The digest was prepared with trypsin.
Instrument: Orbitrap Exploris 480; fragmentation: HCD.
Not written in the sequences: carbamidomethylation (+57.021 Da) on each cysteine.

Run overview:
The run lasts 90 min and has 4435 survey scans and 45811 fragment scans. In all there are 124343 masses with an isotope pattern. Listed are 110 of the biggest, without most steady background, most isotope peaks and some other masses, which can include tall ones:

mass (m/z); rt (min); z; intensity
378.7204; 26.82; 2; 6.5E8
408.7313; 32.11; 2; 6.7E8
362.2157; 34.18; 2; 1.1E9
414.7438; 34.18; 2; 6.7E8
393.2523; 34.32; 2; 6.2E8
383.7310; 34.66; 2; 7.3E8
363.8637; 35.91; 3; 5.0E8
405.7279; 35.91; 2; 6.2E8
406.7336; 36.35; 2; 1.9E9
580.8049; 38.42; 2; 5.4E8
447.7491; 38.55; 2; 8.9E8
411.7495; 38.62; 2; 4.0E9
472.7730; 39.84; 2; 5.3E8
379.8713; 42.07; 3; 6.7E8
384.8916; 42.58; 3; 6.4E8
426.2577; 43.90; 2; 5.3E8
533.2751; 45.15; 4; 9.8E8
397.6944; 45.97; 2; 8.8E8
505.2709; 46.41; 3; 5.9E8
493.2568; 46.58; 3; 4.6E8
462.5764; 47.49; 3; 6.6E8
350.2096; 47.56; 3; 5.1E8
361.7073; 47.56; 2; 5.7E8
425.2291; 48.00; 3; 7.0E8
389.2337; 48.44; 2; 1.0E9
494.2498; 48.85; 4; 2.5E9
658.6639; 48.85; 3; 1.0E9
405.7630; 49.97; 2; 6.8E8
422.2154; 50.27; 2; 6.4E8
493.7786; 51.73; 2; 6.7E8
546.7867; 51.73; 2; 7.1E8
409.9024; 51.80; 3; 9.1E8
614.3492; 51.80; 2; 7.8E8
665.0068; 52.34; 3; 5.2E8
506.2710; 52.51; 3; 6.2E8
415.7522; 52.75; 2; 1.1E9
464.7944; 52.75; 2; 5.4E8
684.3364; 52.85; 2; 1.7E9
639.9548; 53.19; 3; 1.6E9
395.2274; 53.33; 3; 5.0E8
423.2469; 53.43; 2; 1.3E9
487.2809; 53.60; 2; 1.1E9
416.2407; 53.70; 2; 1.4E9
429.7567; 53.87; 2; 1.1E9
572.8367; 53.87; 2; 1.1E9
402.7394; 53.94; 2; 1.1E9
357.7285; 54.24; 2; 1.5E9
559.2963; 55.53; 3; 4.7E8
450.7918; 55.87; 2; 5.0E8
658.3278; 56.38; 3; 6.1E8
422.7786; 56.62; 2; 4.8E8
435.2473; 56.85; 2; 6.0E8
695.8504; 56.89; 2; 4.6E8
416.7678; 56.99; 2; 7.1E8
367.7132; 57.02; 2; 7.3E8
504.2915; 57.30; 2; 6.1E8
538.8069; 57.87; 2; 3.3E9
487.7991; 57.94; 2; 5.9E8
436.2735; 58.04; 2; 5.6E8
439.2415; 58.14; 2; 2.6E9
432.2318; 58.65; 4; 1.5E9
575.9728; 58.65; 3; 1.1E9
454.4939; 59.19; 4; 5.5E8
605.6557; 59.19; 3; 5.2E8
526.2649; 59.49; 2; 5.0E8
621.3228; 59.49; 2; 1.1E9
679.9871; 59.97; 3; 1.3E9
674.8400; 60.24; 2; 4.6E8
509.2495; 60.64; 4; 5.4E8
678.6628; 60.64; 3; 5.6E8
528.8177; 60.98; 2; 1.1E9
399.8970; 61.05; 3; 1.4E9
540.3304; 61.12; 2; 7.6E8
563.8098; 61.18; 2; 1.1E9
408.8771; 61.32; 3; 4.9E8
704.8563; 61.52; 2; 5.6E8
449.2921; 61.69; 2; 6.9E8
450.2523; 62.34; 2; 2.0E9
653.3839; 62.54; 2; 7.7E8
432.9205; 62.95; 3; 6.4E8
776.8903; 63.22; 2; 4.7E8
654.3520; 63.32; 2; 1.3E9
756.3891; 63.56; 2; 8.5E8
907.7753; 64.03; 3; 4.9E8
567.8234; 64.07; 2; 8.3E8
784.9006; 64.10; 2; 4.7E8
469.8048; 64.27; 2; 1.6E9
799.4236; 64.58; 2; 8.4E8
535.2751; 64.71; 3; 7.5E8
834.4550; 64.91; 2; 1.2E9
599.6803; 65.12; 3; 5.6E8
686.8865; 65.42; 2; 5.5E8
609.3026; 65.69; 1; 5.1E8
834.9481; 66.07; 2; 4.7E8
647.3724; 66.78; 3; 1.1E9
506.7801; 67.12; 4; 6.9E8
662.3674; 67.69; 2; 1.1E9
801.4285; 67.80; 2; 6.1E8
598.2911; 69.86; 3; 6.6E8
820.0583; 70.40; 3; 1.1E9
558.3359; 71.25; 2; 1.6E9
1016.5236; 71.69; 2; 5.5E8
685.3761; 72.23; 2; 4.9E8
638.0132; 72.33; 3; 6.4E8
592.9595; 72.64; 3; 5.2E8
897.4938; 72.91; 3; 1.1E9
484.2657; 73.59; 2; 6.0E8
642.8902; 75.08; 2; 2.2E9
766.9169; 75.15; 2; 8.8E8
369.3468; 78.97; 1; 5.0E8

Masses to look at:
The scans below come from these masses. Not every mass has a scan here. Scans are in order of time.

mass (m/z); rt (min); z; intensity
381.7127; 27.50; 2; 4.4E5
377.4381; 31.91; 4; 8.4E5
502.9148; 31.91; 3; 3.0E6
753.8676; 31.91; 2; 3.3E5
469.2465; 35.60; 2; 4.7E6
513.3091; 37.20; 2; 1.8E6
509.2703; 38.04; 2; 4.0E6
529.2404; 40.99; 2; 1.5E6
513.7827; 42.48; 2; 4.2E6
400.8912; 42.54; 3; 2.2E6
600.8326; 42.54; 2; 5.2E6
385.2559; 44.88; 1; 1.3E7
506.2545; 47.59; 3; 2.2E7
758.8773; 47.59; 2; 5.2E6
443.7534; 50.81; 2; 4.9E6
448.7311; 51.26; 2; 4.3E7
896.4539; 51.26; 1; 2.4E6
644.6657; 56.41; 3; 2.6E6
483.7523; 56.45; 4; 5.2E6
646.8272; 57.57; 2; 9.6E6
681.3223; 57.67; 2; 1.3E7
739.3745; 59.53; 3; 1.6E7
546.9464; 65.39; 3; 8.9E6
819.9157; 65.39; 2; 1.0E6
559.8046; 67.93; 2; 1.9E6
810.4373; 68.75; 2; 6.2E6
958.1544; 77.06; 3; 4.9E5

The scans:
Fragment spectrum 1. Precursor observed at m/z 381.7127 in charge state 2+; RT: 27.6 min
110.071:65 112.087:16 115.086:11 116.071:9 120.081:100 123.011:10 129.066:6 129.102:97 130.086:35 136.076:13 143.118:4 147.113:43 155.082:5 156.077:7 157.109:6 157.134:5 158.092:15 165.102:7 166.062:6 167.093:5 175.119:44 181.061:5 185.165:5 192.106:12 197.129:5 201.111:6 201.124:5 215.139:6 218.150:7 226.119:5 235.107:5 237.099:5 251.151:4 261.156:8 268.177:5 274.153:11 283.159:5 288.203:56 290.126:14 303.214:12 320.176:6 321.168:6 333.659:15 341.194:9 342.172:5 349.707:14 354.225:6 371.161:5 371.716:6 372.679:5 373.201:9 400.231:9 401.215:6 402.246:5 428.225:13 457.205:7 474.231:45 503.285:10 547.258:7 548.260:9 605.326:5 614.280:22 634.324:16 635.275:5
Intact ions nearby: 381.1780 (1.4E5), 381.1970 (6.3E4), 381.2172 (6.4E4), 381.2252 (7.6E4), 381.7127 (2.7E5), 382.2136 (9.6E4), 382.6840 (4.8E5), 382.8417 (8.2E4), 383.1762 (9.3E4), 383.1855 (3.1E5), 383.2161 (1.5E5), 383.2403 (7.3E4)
Putative peptide: KMVDAAK (prob. 0.98)
Peak annotations: 129.102 [y1-H2O], 130.086 [y1-NH3], 147.113 [y1], 201.124 [y2-NH3], 218.150 [y2], 373.201 [precursor-NH3²⁺], 503.285 [y5], 634.324 [y6]

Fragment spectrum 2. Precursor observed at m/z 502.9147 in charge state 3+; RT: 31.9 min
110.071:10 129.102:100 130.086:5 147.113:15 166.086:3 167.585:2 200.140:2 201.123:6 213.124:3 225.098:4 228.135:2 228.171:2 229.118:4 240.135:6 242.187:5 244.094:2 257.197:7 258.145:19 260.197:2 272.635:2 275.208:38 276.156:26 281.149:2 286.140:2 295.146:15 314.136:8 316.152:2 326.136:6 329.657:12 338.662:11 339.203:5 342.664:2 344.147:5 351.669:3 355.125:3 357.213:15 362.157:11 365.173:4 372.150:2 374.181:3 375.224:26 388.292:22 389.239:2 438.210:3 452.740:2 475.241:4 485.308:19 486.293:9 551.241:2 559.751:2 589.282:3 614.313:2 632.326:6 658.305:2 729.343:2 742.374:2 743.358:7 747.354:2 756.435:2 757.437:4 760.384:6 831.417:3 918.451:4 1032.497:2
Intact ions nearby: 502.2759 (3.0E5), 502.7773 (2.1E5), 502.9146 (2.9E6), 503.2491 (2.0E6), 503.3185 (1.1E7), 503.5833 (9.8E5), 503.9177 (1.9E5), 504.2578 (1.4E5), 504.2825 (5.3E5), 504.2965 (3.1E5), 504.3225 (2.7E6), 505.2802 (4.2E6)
Putative peptide: HSHINSAQENIEK (prob. 0.99)
Peak annotations: 110.071 [immonium H], 129.102 [y1-H2O], 130.086 [y1-NH3], 147.113 [y1], 225.098 [b2], 229.118 [b4-H2O²⁺], 258.145 [y2-H2O], 276.156 [y2], 286.140 [b5-H2O²⁺], 295.146 [b5²⁺], 329.657 [b6-H2O²⁺], 338.662 [b6²⁺], 344.147 [b3-H2O], 362.157 [b3], 365.173 [b7-H2O²⁺], 372.150 [QEN internal], 374.181 [b7²⁺], 389.239 [y3], 438.210 [b8²⁺], 475.241 [b4], 551.241 [b10-NH3²⁺], 559.751 [b10²⁺], 589.282 [b5], 614.313 [y5-H2O], 632.326 [y5], 658.305 [b6-H2O], 729.343 [b7-H2O], 742.374 [y6-H2O], 743.358 [y6-NH3], 747.354 [b7], 760.384 [y6], 831.417 [y7], 918.451 [y8], 1032.497 [y9]

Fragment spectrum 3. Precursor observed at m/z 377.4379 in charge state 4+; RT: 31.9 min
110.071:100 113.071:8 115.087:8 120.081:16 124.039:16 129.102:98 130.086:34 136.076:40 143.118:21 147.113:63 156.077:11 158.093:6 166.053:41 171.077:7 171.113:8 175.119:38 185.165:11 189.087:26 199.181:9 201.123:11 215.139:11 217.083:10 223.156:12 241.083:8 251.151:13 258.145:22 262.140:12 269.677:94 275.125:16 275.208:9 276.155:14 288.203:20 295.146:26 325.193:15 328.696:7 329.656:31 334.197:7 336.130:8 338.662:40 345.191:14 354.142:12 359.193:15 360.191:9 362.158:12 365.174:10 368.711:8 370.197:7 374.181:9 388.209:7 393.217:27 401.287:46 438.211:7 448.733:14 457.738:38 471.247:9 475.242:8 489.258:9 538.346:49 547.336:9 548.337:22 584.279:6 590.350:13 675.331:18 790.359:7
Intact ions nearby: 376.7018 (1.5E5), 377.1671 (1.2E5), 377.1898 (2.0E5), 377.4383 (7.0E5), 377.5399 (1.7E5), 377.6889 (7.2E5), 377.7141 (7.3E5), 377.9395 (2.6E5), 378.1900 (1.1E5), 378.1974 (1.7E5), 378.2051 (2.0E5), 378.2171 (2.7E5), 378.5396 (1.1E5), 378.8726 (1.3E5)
Same neutral mass as scan 2, at another charge and at about the same time. Recurring here: that scan's b3, b4, b5²⁺, b6²⁺, b7²⁺, b8²⁺, y1 and y2.
Putative peptide: HSHINSAQENIEK (prob. 0.98)
Peak annotations: 110.071 [immonium H], 129.102 [y1-H2O], 130.086 [y1-NH3], 147.113 [y1], 258.145 [y2-H2O], 276.155 [y2], 295.146 [b5²⁺], 329.656 [b6-H2O²⁺], 338.662 [b6²⁺], 362.158 [b3], 365.174 [b7-H2O²⁺], 374.181 [b7²⁺], 438.211 [b8²⁺], 475.242 [b4]

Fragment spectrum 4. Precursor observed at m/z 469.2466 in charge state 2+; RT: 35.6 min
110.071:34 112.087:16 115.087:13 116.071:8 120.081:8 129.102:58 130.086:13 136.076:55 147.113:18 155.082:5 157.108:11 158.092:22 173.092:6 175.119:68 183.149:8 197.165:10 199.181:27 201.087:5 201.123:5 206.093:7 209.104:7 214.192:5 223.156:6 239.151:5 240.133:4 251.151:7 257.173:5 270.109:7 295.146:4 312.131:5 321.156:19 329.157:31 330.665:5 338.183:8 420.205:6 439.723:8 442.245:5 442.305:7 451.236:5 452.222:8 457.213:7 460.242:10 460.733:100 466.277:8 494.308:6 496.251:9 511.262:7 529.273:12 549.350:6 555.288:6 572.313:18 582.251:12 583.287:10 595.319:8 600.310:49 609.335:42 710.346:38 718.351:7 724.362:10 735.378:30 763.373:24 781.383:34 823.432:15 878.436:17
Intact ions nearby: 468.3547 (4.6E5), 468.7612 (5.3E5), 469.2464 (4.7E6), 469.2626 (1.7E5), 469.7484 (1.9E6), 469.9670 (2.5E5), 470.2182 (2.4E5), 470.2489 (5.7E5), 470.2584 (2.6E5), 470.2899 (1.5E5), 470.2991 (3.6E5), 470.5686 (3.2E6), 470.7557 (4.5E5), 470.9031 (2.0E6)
Putative peptide: RGDLSAYR (prob. 0.99)
Peak annotations: 112.087 [immonium R-NH3], 136.076 [immonium Y], 157.108 [y1-H2O], 158.092 [y1-NH3], 175.119 [y1], 201.123 [LS internal], 312.131 [b3-NH3], 321.156 [y2-NH3], 329.157 [b3], 338.183 [y2], 442.245 [b4], 460.242 [precursor-H2O²⁺], 460.733 [precursor-NH3²⁺], 496.251 [y4], 511.262 [b5-H2O], 529.273 [b5], 572.313 [a6], 583.287 [b6-NH3], 600.310 [b6], 609.335 [y5], 724.362 [y6], 735.378 [a7], 763.373 [b7], 781.383 [y7]

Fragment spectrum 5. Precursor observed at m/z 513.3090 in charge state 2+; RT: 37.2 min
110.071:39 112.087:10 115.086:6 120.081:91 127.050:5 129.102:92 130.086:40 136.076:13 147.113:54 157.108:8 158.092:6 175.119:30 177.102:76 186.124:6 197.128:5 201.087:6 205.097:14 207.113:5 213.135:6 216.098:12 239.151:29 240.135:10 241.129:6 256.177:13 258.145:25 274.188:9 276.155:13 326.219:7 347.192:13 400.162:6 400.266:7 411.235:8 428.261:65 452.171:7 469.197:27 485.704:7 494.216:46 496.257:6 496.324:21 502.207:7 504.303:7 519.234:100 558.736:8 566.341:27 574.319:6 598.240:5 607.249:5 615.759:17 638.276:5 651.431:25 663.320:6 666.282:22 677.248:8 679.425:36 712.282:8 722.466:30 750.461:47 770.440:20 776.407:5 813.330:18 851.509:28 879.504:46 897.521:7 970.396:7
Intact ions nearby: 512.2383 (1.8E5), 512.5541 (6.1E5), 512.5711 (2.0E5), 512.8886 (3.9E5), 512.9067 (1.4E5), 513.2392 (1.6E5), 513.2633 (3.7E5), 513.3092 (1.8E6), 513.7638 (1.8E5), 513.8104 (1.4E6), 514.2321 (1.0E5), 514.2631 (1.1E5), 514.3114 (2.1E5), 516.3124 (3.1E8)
Putative peptide: VRPVGGIAEK (prob. 0.99)
Peak annotations: 112.087 [immonium R-NH3], 129.102 [y1-H2O], 130.086 [y1-NH3], 147.113 [y1], 239.151 [b2-NH3], 256.177 [b2], 258.145 [y2-H2O], 276.155 [y2], 347.192 [y3], 504.303 [precursor-H2O²⁺], 566.341 [b6], 574.319 [y6], 651.431 [a7], 679.425 [b7], 722.466 [a8], 750.461 [b8], 770.440 [y8], 851.509 [a9], 879.504 [b9]

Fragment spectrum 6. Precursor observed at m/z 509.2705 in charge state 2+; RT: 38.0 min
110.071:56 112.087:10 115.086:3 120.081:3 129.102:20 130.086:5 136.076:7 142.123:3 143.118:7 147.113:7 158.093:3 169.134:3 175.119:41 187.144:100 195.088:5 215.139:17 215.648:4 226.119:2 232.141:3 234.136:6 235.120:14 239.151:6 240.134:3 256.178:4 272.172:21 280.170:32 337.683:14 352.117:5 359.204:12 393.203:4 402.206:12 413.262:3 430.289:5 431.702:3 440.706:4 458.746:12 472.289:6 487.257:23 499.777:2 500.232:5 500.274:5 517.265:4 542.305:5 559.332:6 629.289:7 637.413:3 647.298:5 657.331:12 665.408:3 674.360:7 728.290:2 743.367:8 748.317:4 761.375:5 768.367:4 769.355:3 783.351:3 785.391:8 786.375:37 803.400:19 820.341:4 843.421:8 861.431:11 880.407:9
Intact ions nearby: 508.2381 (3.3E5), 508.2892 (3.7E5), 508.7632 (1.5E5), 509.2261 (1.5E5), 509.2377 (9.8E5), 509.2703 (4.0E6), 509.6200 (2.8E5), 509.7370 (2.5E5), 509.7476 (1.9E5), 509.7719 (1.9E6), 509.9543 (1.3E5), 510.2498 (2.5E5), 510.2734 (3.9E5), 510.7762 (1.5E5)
Putative peptide: TIEDEVRR (prob. 0.99)
Peak annotations: 112.087 [immonium R-NH3], 158.093 [y1-NH3], 175.119 [y1], 187.144 [a2], 215.139 [b2], 256.178 [VR internal], 280.170 [y4²⁺], 337.683 [y5²⁺], 393.203 [y6-H2O²⁺], 402.206 [y6²⁺], 413.262 [y3-NH3], 430.289 [y3], 458.746 [y7²⁺], 542.305 [y4-NH3], 559.332 [y4], 657.331 [y5-NH3], 674.360 [y5], 785.391 [y6-H2O], 786.375 [y6-NH3], 803.400 [y6], 843.421 [b7]

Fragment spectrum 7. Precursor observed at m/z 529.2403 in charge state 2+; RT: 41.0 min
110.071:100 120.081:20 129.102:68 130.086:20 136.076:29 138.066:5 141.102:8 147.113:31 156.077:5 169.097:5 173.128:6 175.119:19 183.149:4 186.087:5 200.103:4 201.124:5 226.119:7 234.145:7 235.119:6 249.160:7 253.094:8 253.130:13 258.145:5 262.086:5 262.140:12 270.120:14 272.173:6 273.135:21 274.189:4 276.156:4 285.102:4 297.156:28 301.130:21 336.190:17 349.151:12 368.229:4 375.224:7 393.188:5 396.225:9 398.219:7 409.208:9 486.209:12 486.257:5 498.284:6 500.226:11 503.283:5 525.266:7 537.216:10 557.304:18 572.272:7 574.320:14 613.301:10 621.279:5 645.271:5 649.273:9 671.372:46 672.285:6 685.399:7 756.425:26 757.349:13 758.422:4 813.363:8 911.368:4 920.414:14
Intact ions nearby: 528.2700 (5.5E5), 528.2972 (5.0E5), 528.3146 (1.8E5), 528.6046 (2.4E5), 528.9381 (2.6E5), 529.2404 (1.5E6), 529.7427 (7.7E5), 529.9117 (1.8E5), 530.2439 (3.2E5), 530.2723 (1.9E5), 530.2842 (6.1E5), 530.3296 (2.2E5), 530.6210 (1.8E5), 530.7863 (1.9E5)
Putative peptide: HYGQYFDK (prob. 0.99)
Peak annotations: 110.071 [immonium H], 120.081 [immonium F], 129.102 [y1-H2O], 130.086 [y1-NH3], 136.076 [immonium Y], 147.113 [y1], 262.140 [y2], 273.135 [a2], 301.130 [b2], 349.151 [YGQ internal], 409.208 [y3], 486.209 [b4], 572.272 [y4], 621.279 [a5], 649.273 [b5], 757.349 [y6], 911.368 [b7], 920.414 [y7]

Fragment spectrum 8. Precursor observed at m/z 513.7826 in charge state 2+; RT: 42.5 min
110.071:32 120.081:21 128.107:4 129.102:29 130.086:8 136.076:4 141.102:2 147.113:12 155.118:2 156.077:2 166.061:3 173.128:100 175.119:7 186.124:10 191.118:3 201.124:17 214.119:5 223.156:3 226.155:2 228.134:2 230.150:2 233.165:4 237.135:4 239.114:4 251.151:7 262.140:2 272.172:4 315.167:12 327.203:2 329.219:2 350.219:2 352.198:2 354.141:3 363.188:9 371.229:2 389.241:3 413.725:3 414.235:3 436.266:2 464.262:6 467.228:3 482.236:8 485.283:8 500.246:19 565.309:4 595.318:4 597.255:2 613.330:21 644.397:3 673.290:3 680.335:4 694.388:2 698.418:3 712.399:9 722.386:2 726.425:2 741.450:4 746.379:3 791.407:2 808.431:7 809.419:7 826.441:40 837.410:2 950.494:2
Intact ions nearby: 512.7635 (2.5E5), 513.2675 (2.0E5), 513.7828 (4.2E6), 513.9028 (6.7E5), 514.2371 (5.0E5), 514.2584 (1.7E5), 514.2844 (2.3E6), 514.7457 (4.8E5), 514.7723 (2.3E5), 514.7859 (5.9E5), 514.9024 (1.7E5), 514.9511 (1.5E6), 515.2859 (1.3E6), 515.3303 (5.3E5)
Putative peptide: SINVLHTDK (prob. 0.99)
Peak annotations: 110.071 [immonium H], 129.102 [y1-H2O], 130.086 [y1-NH3], 147.113 [y1], 173.128 [a2], 186.124 [NV-CO internal], 201.124 [b2], 214.119 [NV internal], 223.156 [LH-CO internal], 228.134 [IN internal], 239.114 [HT internal], 251.151 [LH internal], 262.140 [y2], 315.167 [b3], 327.203 [INV internal], 350.219 [VLH internal], 352.198 [LHT internal], 354.141 [HTD internal], 363.188 [y3], 413.725 [y7²⁺], 414.235 [b4], 464.262 [NVLH internal], 467.228 [LHTD internal], 482.236 [y4-H2O], 500.246 [y4], 595.318 [y5-H2O], 613.330 [y5], 694.388 [y6-H2O], 712.399 [y6], 808.431 [y7-H2O], 809.419 [y7-NH3], 826.441 [y7]

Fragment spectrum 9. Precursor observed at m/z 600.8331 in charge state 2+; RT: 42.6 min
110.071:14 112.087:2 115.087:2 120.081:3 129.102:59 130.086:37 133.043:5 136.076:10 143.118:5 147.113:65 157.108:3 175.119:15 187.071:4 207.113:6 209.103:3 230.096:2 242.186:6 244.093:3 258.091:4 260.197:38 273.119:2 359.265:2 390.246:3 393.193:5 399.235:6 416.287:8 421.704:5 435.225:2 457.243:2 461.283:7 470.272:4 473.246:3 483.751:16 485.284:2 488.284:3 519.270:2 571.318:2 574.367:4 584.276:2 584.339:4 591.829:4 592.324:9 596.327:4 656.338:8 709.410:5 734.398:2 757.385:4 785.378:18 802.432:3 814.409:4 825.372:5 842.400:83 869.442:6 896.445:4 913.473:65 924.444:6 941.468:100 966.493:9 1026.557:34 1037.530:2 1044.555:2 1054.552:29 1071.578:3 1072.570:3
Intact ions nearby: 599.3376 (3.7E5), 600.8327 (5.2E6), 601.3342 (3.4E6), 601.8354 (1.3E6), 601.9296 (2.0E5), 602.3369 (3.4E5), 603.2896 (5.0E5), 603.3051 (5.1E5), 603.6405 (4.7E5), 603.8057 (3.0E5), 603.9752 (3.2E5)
Putative peptide: RLEAEGEGVIK (prob. 0.99)
Peak annotations: 112.087 [immonium R-NH3], 129.102 [y1-H2O], 130.086 [y1-NH3], 147.113 [y1], 187.071 [EG internal], 242.186 [y2-H2O], 244.093 [GEG internal], 260.197 [y2], 359.265 [y3], 393.193 [b7²⁺], 399.235 [b3], 416.287 [y4], 421.704 [b8²⁺], 470.272 [b4], 519.270 [b10-NH3²⁺], 584.339 [y6-H2O], 591.829 [precursor-H2O²⁺], 592.324 [precursor-NH3²⁺], 656.338 [b6], 757.385 [a7], 785.378 [b7], 802.432 [y8], 814.409 [a8], 825.372 [b8-NH3], 842.400 [b8], 913.473 [a9], 924.444 [b9-NH3], 941.468 [b9], 1026.557 [a10], 1037.530 [b10-NH3], 1044.555 [y10], 1054.552 [b10]

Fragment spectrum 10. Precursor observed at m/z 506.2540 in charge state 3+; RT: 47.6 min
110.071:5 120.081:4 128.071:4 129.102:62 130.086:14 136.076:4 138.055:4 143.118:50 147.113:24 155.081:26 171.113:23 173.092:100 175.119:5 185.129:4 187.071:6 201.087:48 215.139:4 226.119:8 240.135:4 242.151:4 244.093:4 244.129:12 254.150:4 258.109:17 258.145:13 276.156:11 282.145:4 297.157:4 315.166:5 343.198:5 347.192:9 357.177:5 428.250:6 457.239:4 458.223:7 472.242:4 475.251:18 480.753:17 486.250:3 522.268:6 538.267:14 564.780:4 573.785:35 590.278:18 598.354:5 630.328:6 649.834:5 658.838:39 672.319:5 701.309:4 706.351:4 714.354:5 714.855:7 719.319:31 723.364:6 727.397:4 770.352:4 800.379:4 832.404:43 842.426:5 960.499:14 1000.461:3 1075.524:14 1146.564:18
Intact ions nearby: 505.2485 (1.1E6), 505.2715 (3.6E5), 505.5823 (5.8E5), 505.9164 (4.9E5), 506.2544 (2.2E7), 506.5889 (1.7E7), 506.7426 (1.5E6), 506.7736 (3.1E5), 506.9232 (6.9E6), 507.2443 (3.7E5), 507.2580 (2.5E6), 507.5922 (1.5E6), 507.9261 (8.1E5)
Putative peptide: AEGIADKLEDQAEK (prob. 0.99)
Peak annotations: 129.102 [y1-H2O], 130.086 [y1-NH3], 143.118 [GI-CO internal], 147.113 [y1], 171.113 [GI internal], 173.092 [a2], 185.129 [IA internal], 187.071 [EG internal], 201.087 [b2], 242.151 [GIA internal], 244.093 [DQ internal], 244.129 [DK internal], 258.109 [b3], 258.145 [y2-H2O], 276.156 [y2], 315.166 [ADK internal], 347.192 [y3], 357.177 [GIAD internal], 428.250 [IADK internal], 457.239 [y4-H2O], 458.223 [y4-NH3], 472.242 [y8-NH3²⁺], 475.251 [y4], 480.753 [y8²⁺], 538.267 [y9²⁺], 564.780 [y10-H2O²⁺], 573.785 [y10²⁺], 590.278 [y5], 630.328 [y11²⁺], 649.834 [y12-H2O²⁺], 658.838 [y12²⁺], 701.309 [y6-H2O], 714.354 [y13-H2O²⁺], 714.855 [y13-H2O²⁺ M+1], 719.319 [y6], 723.364 [y13²⁺], 832.404 [y7], 960.499 [y8], 1075.524 [y9], 1146.564 [y10]

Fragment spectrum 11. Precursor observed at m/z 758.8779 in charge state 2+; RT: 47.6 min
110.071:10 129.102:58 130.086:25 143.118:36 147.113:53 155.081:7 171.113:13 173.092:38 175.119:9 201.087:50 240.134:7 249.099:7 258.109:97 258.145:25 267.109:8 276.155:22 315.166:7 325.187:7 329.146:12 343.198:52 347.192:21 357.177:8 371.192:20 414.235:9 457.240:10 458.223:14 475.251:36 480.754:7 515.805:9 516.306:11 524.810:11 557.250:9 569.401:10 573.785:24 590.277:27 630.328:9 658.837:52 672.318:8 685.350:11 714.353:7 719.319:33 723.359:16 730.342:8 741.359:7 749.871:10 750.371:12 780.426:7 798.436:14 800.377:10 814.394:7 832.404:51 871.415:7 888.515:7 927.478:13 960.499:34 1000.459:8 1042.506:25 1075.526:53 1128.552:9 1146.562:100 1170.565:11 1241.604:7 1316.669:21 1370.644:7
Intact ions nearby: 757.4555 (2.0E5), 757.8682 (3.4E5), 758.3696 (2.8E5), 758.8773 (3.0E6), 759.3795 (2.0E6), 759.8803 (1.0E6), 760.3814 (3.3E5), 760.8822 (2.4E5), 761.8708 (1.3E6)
Same neutral mass as scan 10, at another charge and at about the same time. Shared peaks include scan 10's y8, y8²⁺, y9, y10, y10²⁺, y11²⁺, y12²⁺ and y13²⁺.
Putative peptide: AEGIADKLEDQAEK (prob. 0.99)
Peak annotations: 129.102 [y1-H2O], 130.086 [y1-NH3], 143.118 [GI-CO internal], 147.113 [y1], 171.113 [GI internal], 173.092 [a2], 201.087 [b2], 258.109 [b3], 258.145 [y2-H2O], 276.155 [y2], 315.166 [ADK internal], 329.146 [QAE internal], 343.198 [a4], 347.192 [y3], 357.177 [GIAD internal], 371.192 [b4], 457.240 [y4-H2O], 458.223 [y4-NH3], 475.251 [y4], 480.754 [y8²⁺], 573.785 [y10²⁺], 590.277 [y5], 630.328 [y11²⁺], 658.837 [y12²⁺], 685.350 [b7], 714.353 [y13-H2O²⁺], 719.319 [y6], 723.359 [y13²⁺], 749.871 [precursor-H2O²⁺], 750.371 [precursor-NH3²⁺], 780.426 [b8-H2O], 798.436 [b8], 814.394 [y7-H2O], 832.404 [y7], 927.478 [b9], 960.499 [y8], 1042.506 [b10], 1075.526 [y9], 1128.552 [y10-H2O], 1146.562 [y10], 1170.565 [b11], 1241.604 [b12], 1316.669 [y12], 1370.644 [b13]

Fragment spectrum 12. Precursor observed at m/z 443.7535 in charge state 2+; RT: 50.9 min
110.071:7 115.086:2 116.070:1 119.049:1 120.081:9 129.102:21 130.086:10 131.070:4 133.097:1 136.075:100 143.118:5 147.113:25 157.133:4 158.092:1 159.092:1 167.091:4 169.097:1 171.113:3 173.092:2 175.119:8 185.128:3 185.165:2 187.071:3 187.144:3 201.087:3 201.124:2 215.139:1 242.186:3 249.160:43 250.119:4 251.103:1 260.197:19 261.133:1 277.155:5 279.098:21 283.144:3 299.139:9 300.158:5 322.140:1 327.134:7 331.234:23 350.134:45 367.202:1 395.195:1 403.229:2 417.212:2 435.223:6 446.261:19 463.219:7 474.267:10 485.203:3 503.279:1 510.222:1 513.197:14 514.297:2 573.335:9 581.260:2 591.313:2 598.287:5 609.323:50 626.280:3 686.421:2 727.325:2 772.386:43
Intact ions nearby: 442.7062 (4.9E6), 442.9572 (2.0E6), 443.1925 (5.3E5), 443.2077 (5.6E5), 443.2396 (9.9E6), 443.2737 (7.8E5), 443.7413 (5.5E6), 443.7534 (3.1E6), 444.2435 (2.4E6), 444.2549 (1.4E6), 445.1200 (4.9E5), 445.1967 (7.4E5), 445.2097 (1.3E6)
Putative peptide: EAIVALDR (prob. 0.90)
Peak annotations: 158.092 [y1-NH3], 173.092 [a2], 175.119 [y1], 201.087 [b2], 403.229 [y3], 474.267 [y4], 573.335 [y5], 686.421 [y6]

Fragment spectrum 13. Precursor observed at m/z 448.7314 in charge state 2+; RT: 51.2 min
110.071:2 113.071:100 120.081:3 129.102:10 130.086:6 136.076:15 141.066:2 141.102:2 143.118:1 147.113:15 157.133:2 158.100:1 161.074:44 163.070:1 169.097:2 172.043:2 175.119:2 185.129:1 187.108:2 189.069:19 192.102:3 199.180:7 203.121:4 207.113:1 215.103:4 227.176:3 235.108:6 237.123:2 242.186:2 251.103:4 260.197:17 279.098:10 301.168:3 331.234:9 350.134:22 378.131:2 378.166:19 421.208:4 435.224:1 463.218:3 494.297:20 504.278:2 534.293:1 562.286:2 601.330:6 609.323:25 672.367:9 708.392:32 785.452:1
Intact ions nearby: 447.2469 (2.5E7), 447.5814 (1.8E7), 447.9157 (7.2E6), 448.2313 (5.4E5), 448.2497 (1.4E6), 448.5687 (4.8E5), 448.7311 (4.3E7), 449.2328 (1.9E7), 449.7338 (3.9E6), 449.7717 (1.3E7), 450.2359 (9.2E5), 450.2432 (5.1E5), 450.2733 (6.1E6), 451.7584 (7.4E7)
Putative peptide: GMVDYAIK (prob. 0.99)
Peak annotations: 129.102 [y1-H2O], 130.086 [y1-NH3], 136.076 [immonium Y], 147.113 [y1], 157.133 [AI-CO internal], 161.074 [a2], 185.129 [AI internal], 187.108 [VD-CO internal], 189.069 [b2], 207.113 [YA-CO internal], 215.103 [VD internal], 235.108 [YA internal], 242.186 [y2-H2O], 251.103 [DY-CO internal], 260.197 [y2], 279.098 [DY internal], 331.234 [y3], 350.134 [DYA internal], 378.166 [VDY internal], 463.218 [DYAI internal], 494.297 [y4], 609.323 [y5], 708.392 [y6]

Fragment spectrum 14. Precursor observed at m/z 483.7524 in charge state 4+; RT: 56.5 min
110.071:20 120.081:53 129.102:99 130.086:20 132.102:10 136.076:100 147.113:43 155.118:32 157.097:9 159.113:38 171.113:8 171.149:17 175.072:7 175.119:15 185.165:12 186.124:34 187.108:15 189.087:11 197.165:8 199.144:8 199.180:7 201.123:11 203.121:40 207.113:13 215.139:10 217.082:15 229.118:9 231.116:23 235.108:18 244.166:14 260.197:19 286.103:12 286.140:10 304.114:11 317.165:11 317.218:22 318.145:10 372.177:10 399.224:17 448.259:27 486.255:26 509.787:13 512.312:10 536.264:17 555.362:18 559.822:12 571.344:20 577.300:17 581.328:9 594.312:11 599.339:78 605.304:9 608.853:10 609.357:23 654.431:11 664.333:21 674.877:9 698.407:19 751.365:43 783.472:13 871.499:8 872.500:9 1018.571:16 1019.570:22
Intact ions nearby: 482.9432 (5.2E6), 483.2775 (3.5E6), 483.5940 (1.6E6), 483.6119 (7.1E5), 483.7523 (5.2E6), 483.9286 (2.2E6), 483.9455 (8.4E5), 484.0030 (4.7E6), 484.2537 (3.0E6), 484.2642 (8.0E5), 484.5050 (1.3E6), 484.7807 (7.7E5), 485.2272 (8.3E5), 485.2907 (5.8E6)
Putative peptide: IGVEIYSVSTDTHFVHK (prob. 0.90)
Peak annotations: 110.071 [immonium H], 120.081 [immonium F], 129.102 [y1-H2O], 130.086 [y1-NH3], 136.076 [immonium Y], 147.113 [y1], 171.113 [b2], 286.103 [STD-H2O internal], 286.140 [GVE internal], 304.114 [STD internal], 399.224 [b4], 512.312 [b5], 536.264 [y9²⁺]

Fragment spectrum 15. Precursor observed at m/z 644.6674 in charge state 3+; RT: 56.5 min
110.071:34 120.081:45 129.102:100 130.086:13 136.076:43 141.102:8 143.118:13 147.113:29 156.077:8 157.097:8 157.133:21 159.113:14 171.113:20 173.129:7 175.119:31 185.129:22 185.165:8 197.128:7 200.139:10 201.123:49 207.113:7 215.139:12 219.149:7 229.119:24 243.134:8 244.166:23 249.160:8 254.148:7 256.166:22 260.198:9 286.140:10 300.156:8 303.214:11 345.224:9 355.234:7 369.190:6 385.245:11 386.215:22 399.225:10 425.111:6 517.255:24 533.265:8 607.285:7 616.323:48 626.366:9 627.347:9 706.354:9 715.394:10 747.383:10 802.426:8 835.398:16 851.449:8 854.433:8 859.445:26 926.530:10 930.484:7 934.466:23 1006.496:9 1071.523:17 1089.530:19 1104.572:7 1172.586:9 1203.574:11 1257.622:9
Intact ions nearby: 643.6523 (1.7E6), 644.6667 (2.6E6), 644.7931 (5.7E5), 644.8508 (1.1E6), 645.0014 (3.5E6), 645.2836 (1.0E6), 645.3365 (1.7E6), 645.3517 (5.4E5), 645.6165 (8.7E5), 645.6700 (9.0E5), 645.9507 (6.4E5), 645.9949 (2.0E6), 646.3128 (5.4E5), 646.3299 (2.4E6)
Same neutral mass as scan 14, in a different charge state and at about the same time. The peaks in common include scan 14's b2, b4 and y1.
Putative peptide: IGVEIYSVSTDTHFVHK (prob. 0.90)
Peak annotations: 110.071 [immonium H], 120.081 [immonium F], 129.102 [y1-H2O], 130.086 [y1-NH3], 136.076 [immonium Y], 143.118 [a2], 147.113 [y1], 171.113 [b2], 286.140 [GVE internal], 399.225 [b4], 1071.523 [y9], 1257.622 [y11]

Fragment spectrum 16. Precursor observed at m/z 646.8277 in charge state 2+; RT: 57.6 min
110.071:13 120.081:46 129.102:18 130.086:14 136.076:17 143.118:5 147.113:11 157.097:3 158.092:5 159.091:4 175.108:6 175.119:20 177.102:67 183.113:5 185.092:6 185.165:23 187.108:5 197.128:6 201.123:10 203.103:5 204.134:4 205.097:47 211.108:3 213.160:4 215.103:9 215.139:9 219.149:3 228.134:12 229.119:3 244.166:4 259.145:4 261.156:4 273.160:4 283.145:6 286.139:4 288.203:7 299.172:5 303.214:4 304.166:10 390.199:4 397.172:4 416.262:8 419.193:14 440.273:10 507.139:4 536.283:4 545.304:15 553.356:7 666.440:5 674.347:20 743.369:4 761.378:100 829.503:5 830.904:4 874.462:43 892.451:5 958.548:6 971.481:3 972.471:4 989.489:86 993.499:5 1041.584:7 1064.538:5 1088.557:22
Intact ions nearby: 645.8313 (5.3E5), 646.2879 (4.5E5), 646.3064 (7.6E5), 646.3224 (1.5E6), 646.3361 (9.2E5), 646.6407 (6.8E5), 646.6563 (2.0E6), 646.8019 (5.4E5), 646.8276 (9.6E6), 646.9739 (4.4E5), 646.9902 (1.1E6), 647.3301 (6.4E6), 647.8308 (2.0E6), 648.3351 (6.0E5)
Putative peptide: GFVDISEEQIR (prob. 0.99)
Peak annotations: 120.081 [immonium F], 158.092 [y1-NH3], 175.119 [y1], 177.102 [a2], 183.113 [IS-H2O internal], 187.108 [VD-CO internal], 201.123 [IS internal], 205.097 [b2], 215.103 [VD internal], 229.119 [DI internal], 288.203 [y2], 304.166 [b3], 416.262 [y3], 419.193 [b4], 545.304 [y4], 674.347 [y5], 743.369 [y6-H2O], 761.378 [y6], 874.462 [y7], 971.481 [y8-H2O], 972.471 [y8-NH3], 989.489 [y8], 1088.557 [y9]

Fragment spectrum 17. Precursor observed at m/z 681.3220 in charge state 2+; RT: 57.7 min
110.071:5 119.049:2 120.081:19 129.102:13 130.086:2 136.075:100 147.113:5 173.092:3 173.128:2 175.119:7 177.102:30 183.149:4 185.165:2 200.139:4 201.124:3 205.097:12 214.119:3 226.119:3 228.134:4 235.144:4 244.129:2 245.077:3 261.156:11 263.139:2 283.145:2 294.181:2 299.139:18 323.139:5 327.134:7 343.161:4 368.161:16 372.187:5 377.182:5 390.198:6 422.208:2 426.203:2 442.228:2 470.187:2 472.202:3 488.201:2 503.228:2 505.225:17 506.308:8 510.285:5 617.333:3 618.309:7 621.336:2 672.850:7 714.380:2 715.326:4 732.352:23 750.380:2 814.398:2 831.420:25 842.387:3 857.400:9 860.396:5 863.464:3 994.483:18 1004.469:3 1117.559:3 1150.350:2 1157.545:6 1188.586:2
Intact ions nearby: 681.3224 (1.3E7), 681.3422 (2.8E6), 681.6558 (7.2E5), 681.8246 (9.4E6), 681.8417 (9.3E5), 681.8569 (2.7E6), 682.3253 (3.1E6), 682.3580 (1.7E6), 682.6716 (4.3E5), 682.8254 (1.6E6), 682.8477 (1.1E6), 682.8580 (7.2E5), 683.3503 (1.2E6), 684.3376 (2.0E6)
Putative peptide: GFYYVNIDENK (prob. 0.99)
Peak annotations: 120.081 [immonium F], 129.102 [y1-H2O], 130.086 [y1-NH3], 136.075 [immonium Y], 147.113 [y1], 177.102 [a2], 200.139 [NI-CO internal], 205.097 [b2], 214.119 [VN internal], 228.134 [NI internal], 235.144 [YV-CO internal], 244.129 [y2-NH3], 245.077 [DE internal], 261.156 [y2], 263.139 [YV internal], 299.139 [YY-CO internal], 327.134 [YY internal], 343.161 [NID internal], 368.161 [b3], 372.187 [y3-H2O], 377.182 [YVN internal], 390.198 [y3], 426.203 [YYV internal], 442.228 [VNID internal], 472.202 [NIDE internal], 488.201 [y4-NH3], 505.225 [y4], 618.309 [y5], 715.326 [y6-NH3], 732.352 [y6], 814.398 [y7-NH3], 831.420 [y7], 994.483 [y8], 1157.545 [y9]

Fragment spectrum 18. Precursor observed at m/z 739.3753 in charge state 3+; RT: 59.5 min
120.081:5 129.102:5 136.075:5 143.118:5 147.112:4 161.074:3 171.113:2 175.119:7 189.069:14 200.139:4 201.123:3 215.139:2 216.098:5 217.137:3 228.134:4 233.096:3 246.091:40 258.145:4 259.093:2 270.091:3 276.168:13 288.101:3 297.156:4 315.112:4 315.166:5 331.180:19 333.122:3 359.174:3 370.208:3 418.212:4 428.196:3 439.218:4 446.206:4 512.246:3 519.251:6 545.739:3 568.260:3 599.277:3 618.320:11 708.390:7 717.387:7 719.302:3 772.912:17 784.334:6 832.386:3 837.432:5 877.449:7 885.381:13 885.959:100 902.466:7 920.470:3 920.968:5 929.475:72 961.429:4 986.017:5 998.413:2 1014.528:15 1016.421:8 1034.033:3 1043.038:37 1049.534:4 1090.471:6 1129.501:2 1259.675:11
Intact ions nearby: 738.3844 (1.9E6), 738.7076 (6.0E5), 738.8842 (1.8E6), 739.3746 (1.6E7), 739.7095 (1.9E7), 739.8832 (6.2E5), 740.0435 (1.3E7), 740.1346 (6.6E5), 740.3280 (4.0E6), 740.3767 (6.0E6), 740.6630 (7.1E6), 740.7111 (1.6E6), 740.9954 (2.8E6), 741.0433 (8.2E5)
Putative peptide: MGGLSPEERPIFGQVVNETR (prob. 0.99)
Peak annotations: 120.081 [immonium F], 143.118 [GL-CO internal], 161.074 [a2], 171.113 [GL internal], 175.119 [y1], 189.069 [b2], 200.139 [QV-CO internal], 201.123 [LS internal], 228.134 [QV internal], 246.091 [b3], 258.145 [GLS internal], 259.093 [EE internal], 276.168 [y2], 315.166 [GGLS internal], 331.180 [a4], 359.174 [b4], 418.212 [a5], 428.196 [b5-H2O], 446.206 [b5], 512.246 [PEER internal], 519.251 [y4], 618.320 [y5], 708.390 [y12²⁺], 717.387 [y6], 772.912 [y13²⁺], 837.432 [y14²⁺], 877.449 [y15-NH3²⁺], 885.959 [y15²⁺], 902.466 [y8], 920.470 [y16-H2O²⁺], 920.968 [y16-NH3²⁺], 929.475 [y16²⁺], 986.017 [y17²⁺], 1014.528 [y18²⁺], 1034.033 [y19-H2O²⁺], 1043.038 [y19²⁺], 1049.534 [y9], 1259.675 [y11]

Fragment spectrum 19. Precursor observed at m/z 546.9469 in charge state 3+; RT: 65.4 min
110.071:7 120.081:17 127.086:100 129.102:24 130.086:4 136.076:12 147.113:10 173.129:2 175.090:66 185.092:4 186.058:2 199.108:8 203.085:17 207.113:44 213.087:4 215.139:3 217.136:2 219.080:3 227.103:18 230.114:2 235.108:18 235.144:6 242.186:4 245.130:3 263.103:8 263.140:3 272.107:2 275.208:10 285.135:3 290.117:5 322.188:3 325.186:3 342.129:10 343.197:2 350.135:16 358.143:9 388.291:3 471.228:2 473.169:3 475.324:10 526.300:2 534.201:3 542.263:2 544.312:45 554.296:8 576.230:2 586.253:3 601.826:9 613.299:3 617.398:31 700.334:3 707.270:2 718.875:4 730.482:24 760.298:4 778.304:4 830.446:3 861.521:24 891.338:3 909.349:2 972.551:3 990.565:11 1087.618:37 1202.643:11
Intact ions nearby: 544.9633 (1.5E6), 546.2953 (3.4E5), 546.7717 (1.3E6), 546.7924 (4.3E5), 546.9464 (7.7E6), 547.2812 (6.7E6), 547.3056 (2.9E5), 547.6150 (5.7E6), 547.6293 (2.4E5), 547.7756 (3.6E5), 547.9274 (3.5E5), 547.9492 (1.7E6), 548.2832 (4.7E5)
Putative peptide: AMSFDPEMLAASIKK (prob. 0.99)
Peak annotations: 120.081 [immonium F], 129.102 [y1-H2O], 130.086 [y1-NH3], 147.113 [y1], 175.090 [a2], 185.092 [DP-CO internal], 199.108 [PE-CO internal], 203.085 [b2], 207.113 [SF-CO internal], 213.087 [DP internal], 217.136 [ML-CO internal], 219.080 [MS internal], 227.103 [PE internal], 230.114 [AAS internal], 235.108 [SF internal], 242.186 [IK internal], 245.130 [ML internal], 263.103 [FD internal], 272.107 [b3-H2O], 275.208 [y2], 290.117 [b3], 342.129 [DPE internal], 343.197 [LAAS internal], 350.135 [SFD internal], 358.143 [PEM internal], 388.291 [y3], 471.228 [PEML internal], 473.169 [DPEM internal], 475.324 [y4], 534.201 [b5-H2O], 542.263 [PEMLA internal], 544.312 [y10²⁺], 601.826 [y11²⁺], 613.299 [PEMLAA internal], 617.398 [y6], 718.875 [y13²⁺], 730.482 [y7], 760.298 [b7-H2O], 778.304 [b7], 861.521 [y8], 891.338 [b8-H2O], 909.349 [b8], 972.551 [y9-H2O], 990.565 [y9], 1087.618 [y10], 1202.643 [y11]

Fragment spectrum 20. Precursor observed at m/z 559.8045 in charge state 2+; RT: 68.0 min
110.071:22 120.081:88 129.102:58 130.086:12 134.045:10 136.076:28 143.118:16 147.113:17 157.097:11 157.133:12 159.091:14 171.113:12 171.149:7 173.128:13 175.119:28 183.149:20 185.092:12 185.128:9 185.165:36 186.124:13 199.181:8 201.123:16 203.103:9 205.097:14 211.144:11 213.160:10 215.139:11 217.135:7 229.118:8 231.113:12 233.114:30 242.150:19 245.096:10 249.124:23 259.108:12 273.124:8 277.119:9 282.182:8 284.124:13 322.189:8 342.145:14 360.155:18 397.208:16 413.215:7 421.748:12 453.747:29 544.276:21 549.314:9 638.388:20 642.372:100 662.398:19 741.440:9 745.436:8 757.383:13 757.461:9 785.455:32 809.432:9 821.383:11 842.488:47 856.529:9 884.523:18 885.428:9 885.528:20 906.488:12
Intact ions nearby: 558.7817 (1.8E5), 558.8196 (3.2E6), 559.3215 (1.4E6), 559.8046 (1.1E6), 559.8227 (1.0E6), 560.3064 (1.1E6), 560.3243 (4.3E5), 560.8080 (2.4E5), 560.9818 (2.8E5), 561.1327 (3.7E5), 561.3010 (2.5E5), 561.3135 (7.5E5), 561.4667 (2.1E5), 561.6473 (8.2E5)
Putative peptide: EFTVPLAWR (prob. 0.95)
Peak annotations: 120.081 [immonium F], 159.091 [immonium W], 175.119 [y1], 249.124 [a2], 259.108 [b2-H2O], 277.119 [b2], 282.182 [PLA internal], 360.155 [b3-H2O], 421.748 [y7²⁺], 642.372 [y5], 741.440 [y6], 842.488 [y7]

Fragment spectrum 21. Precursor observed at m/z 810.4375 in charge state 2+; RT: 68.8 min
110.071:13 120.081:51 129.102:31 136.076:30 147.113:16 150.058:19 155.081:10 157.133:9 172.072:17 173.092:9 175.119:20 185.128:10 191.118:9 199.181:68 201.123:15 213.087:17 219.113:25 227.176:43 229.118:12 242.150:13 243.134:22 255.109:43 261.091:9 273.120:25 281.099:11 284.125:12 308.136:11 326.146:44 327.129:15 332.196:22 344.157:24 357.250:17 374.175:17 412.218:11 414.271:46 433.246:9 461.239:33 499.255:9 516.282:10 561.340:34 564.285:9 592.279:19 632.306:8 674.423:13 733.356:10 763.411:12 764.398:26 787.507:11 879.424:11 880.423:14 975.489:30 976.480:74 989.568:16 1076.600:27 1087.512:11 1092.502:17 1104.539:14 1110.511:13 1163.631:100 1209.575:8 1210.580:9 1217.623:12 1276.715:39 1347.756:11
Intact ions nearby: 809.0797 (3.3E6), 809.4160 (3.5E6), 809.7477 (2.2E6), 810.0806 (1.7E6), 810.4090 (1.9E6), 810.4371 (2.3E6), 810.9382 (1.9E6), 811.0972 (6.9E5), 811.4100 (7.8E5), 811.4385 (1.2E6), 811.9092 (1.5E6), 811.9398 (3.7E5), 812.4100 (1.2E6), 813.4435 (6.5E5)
Putative peptide: GNTAISSSDLLFGPLK (prob. 0.99)
Peak annotations: 120.081 [immonium F], 129.102 [y1-H2O], 147.113 [y1], 155.081 [GP internal], 157.133 [AI-CO internal], 172.072 [b2], 173.092 [TA internal], 185.128 [AI internal], 199.181 [LL-CO internal], 201.123 [IS internal], 227.176 [LL internal], 229.118 [DL internal], 255.109 [b3-H2O], 273.120 [b3], 326.146 [b4-H2O], 327.129 [b4-NH3], 344.157 [b4], 357.250 [y3], 414.271 [y4], 561.340 [y5], 674.423 [y6], 787.507 [y7], 989.568 [y9], 1076.600 [y10], 1163.631 [y11], 1276.715 [y12], 1347.756 [y13]
Apparently also in the isolation window: KMGDTVTFETVIQPDALEFQR, 3+, precursor 809.07. Ions: 175.119 [y1], 632.306 [b6], 733.356 [b7], 763.411 [y6], 880.423 [b8], 975.489 [y8], 1110.511 [b10], 1209.575 [b11]

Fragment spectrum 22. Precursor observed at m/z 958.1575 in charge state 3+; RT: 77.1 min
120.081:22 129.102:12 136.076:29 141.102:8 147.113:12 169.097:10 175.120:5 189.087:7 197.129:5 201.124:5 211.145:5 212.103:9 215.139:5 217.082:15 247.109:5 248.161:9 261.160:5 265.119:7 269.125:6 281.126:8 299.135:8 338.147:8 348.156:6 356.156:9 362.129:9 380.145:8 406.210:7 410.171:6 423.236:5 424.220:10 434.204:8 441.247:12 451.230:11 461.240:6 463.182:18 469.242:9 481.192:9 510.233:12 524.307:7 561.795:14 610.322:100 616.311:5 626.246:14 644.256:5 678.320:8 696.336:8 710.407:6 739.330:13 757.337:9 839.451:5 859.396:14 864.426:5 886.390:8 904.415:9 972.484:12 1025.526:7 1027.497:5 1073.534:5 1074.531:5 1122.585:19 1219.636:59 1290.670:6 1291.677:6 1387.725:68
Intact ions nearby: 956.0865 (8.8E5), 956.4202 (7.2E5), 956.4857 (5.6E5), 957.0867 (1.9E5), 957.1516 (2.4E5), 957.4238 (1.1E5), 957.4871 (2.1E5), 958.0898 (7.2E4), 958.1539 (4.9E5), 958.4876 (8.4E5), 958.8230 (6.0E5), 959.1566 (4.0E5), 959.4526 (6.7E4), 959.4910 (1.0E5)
Putative peptide: SEYTYLFIGPNSLPAPPWESVYLTK (prob. 0.99)
Peak annotations: 120.081 [immonium F], 129.102 [y1-H2O], 136.076 [immonium Y], 141.102 [PA-CO internal], 147.113 [y1], 169.097 [PA internal], 189.087 [a2], 197.129 [LT-H2O internal], 201.124 [SL internal], 211.145 [LP internal], 212.103 [PN internal], 215.139 [LT internal], 217.082 [b2], 247.109 [YT-H2O internal], 248.161 [y2], 261.160 [LF internal], 265.119 [YT internal], 269.125 [GPN internal], 281.126 [PNS-H2O internal], 299.135 [PNS internal], 356.156 [GPNS internal], 380.145 [b3], 424.220 [YLF internal], 463.182 [b4-H2O], 481.192 [b4], 510.233 [PPWE internal], 524.307 [y4], 561.795 [y9²⁺], 610.322 [y10²⁺], 626.246 [b5-H2O], 644.256 [b5], 678.320 [PAPPWE internal], 696.336 [PPWESV internal], 710.407 [y6], 739.330 [b6-H2O], 757.337 [b6], 839.451 [y7], 886.390 [b7-H2O], 904.415 [b7], 1025.526 [y8], 1122.585 [y9], 1219.636 [y10], 1290.670 [y11], 1291.677 [y11 M+1], 1387.725 [y12]

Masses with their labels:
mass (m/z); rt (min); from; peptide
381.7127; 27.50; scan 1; KMVDAAK
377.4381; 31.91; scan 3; HSHINSAQENIEK
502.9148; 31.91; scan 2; HSHINSAQENIEK
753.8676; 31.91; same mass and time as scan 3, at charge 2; HSHINSAQENIEK
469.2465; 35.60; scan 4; RGDLSAYR
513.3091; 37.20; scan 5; VRPVGGIAEK
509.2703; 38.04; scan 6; TIEDEVRR
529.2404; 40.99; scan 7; HYGQYFDK
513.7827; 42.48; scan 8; SINVLHTDK
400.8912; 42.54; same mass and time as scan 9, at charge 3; RLEAEGEGVIK
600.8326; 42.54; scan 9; RLEAEGEGVIK
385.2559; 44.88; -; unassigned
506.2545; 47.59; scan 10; AEGIADKLEDQAEK
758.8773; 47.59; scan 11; AEGIADKLEDQAEK
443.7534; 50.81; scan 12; EAIVALDR
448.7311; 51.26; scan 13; GMVDYAIK
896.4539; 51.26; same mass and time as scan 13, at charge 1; GMVDYAIK
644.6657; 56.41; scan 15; IGVEIYSVSTDTHFVHK
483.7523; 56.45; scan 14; IGVEIYSVSTDTHFVHK
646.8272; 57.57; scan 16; GFVDISEEQIR
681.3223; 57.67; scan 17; GFYYVNIDENK
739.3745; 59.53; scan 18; MGGLSPEERPIFGQVVNETR
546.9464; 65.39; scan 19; AMSFDPEMLAASIKK
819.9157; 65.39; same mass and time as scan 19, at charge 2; AMSFDPEMLAASIKK
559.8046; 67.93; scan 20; EFTVPLAWR
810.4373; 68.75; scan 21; GNTAISSSDLLFGPLK
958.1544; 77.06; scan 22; SEYTYLFIGPNSLPAPPWESVYLTK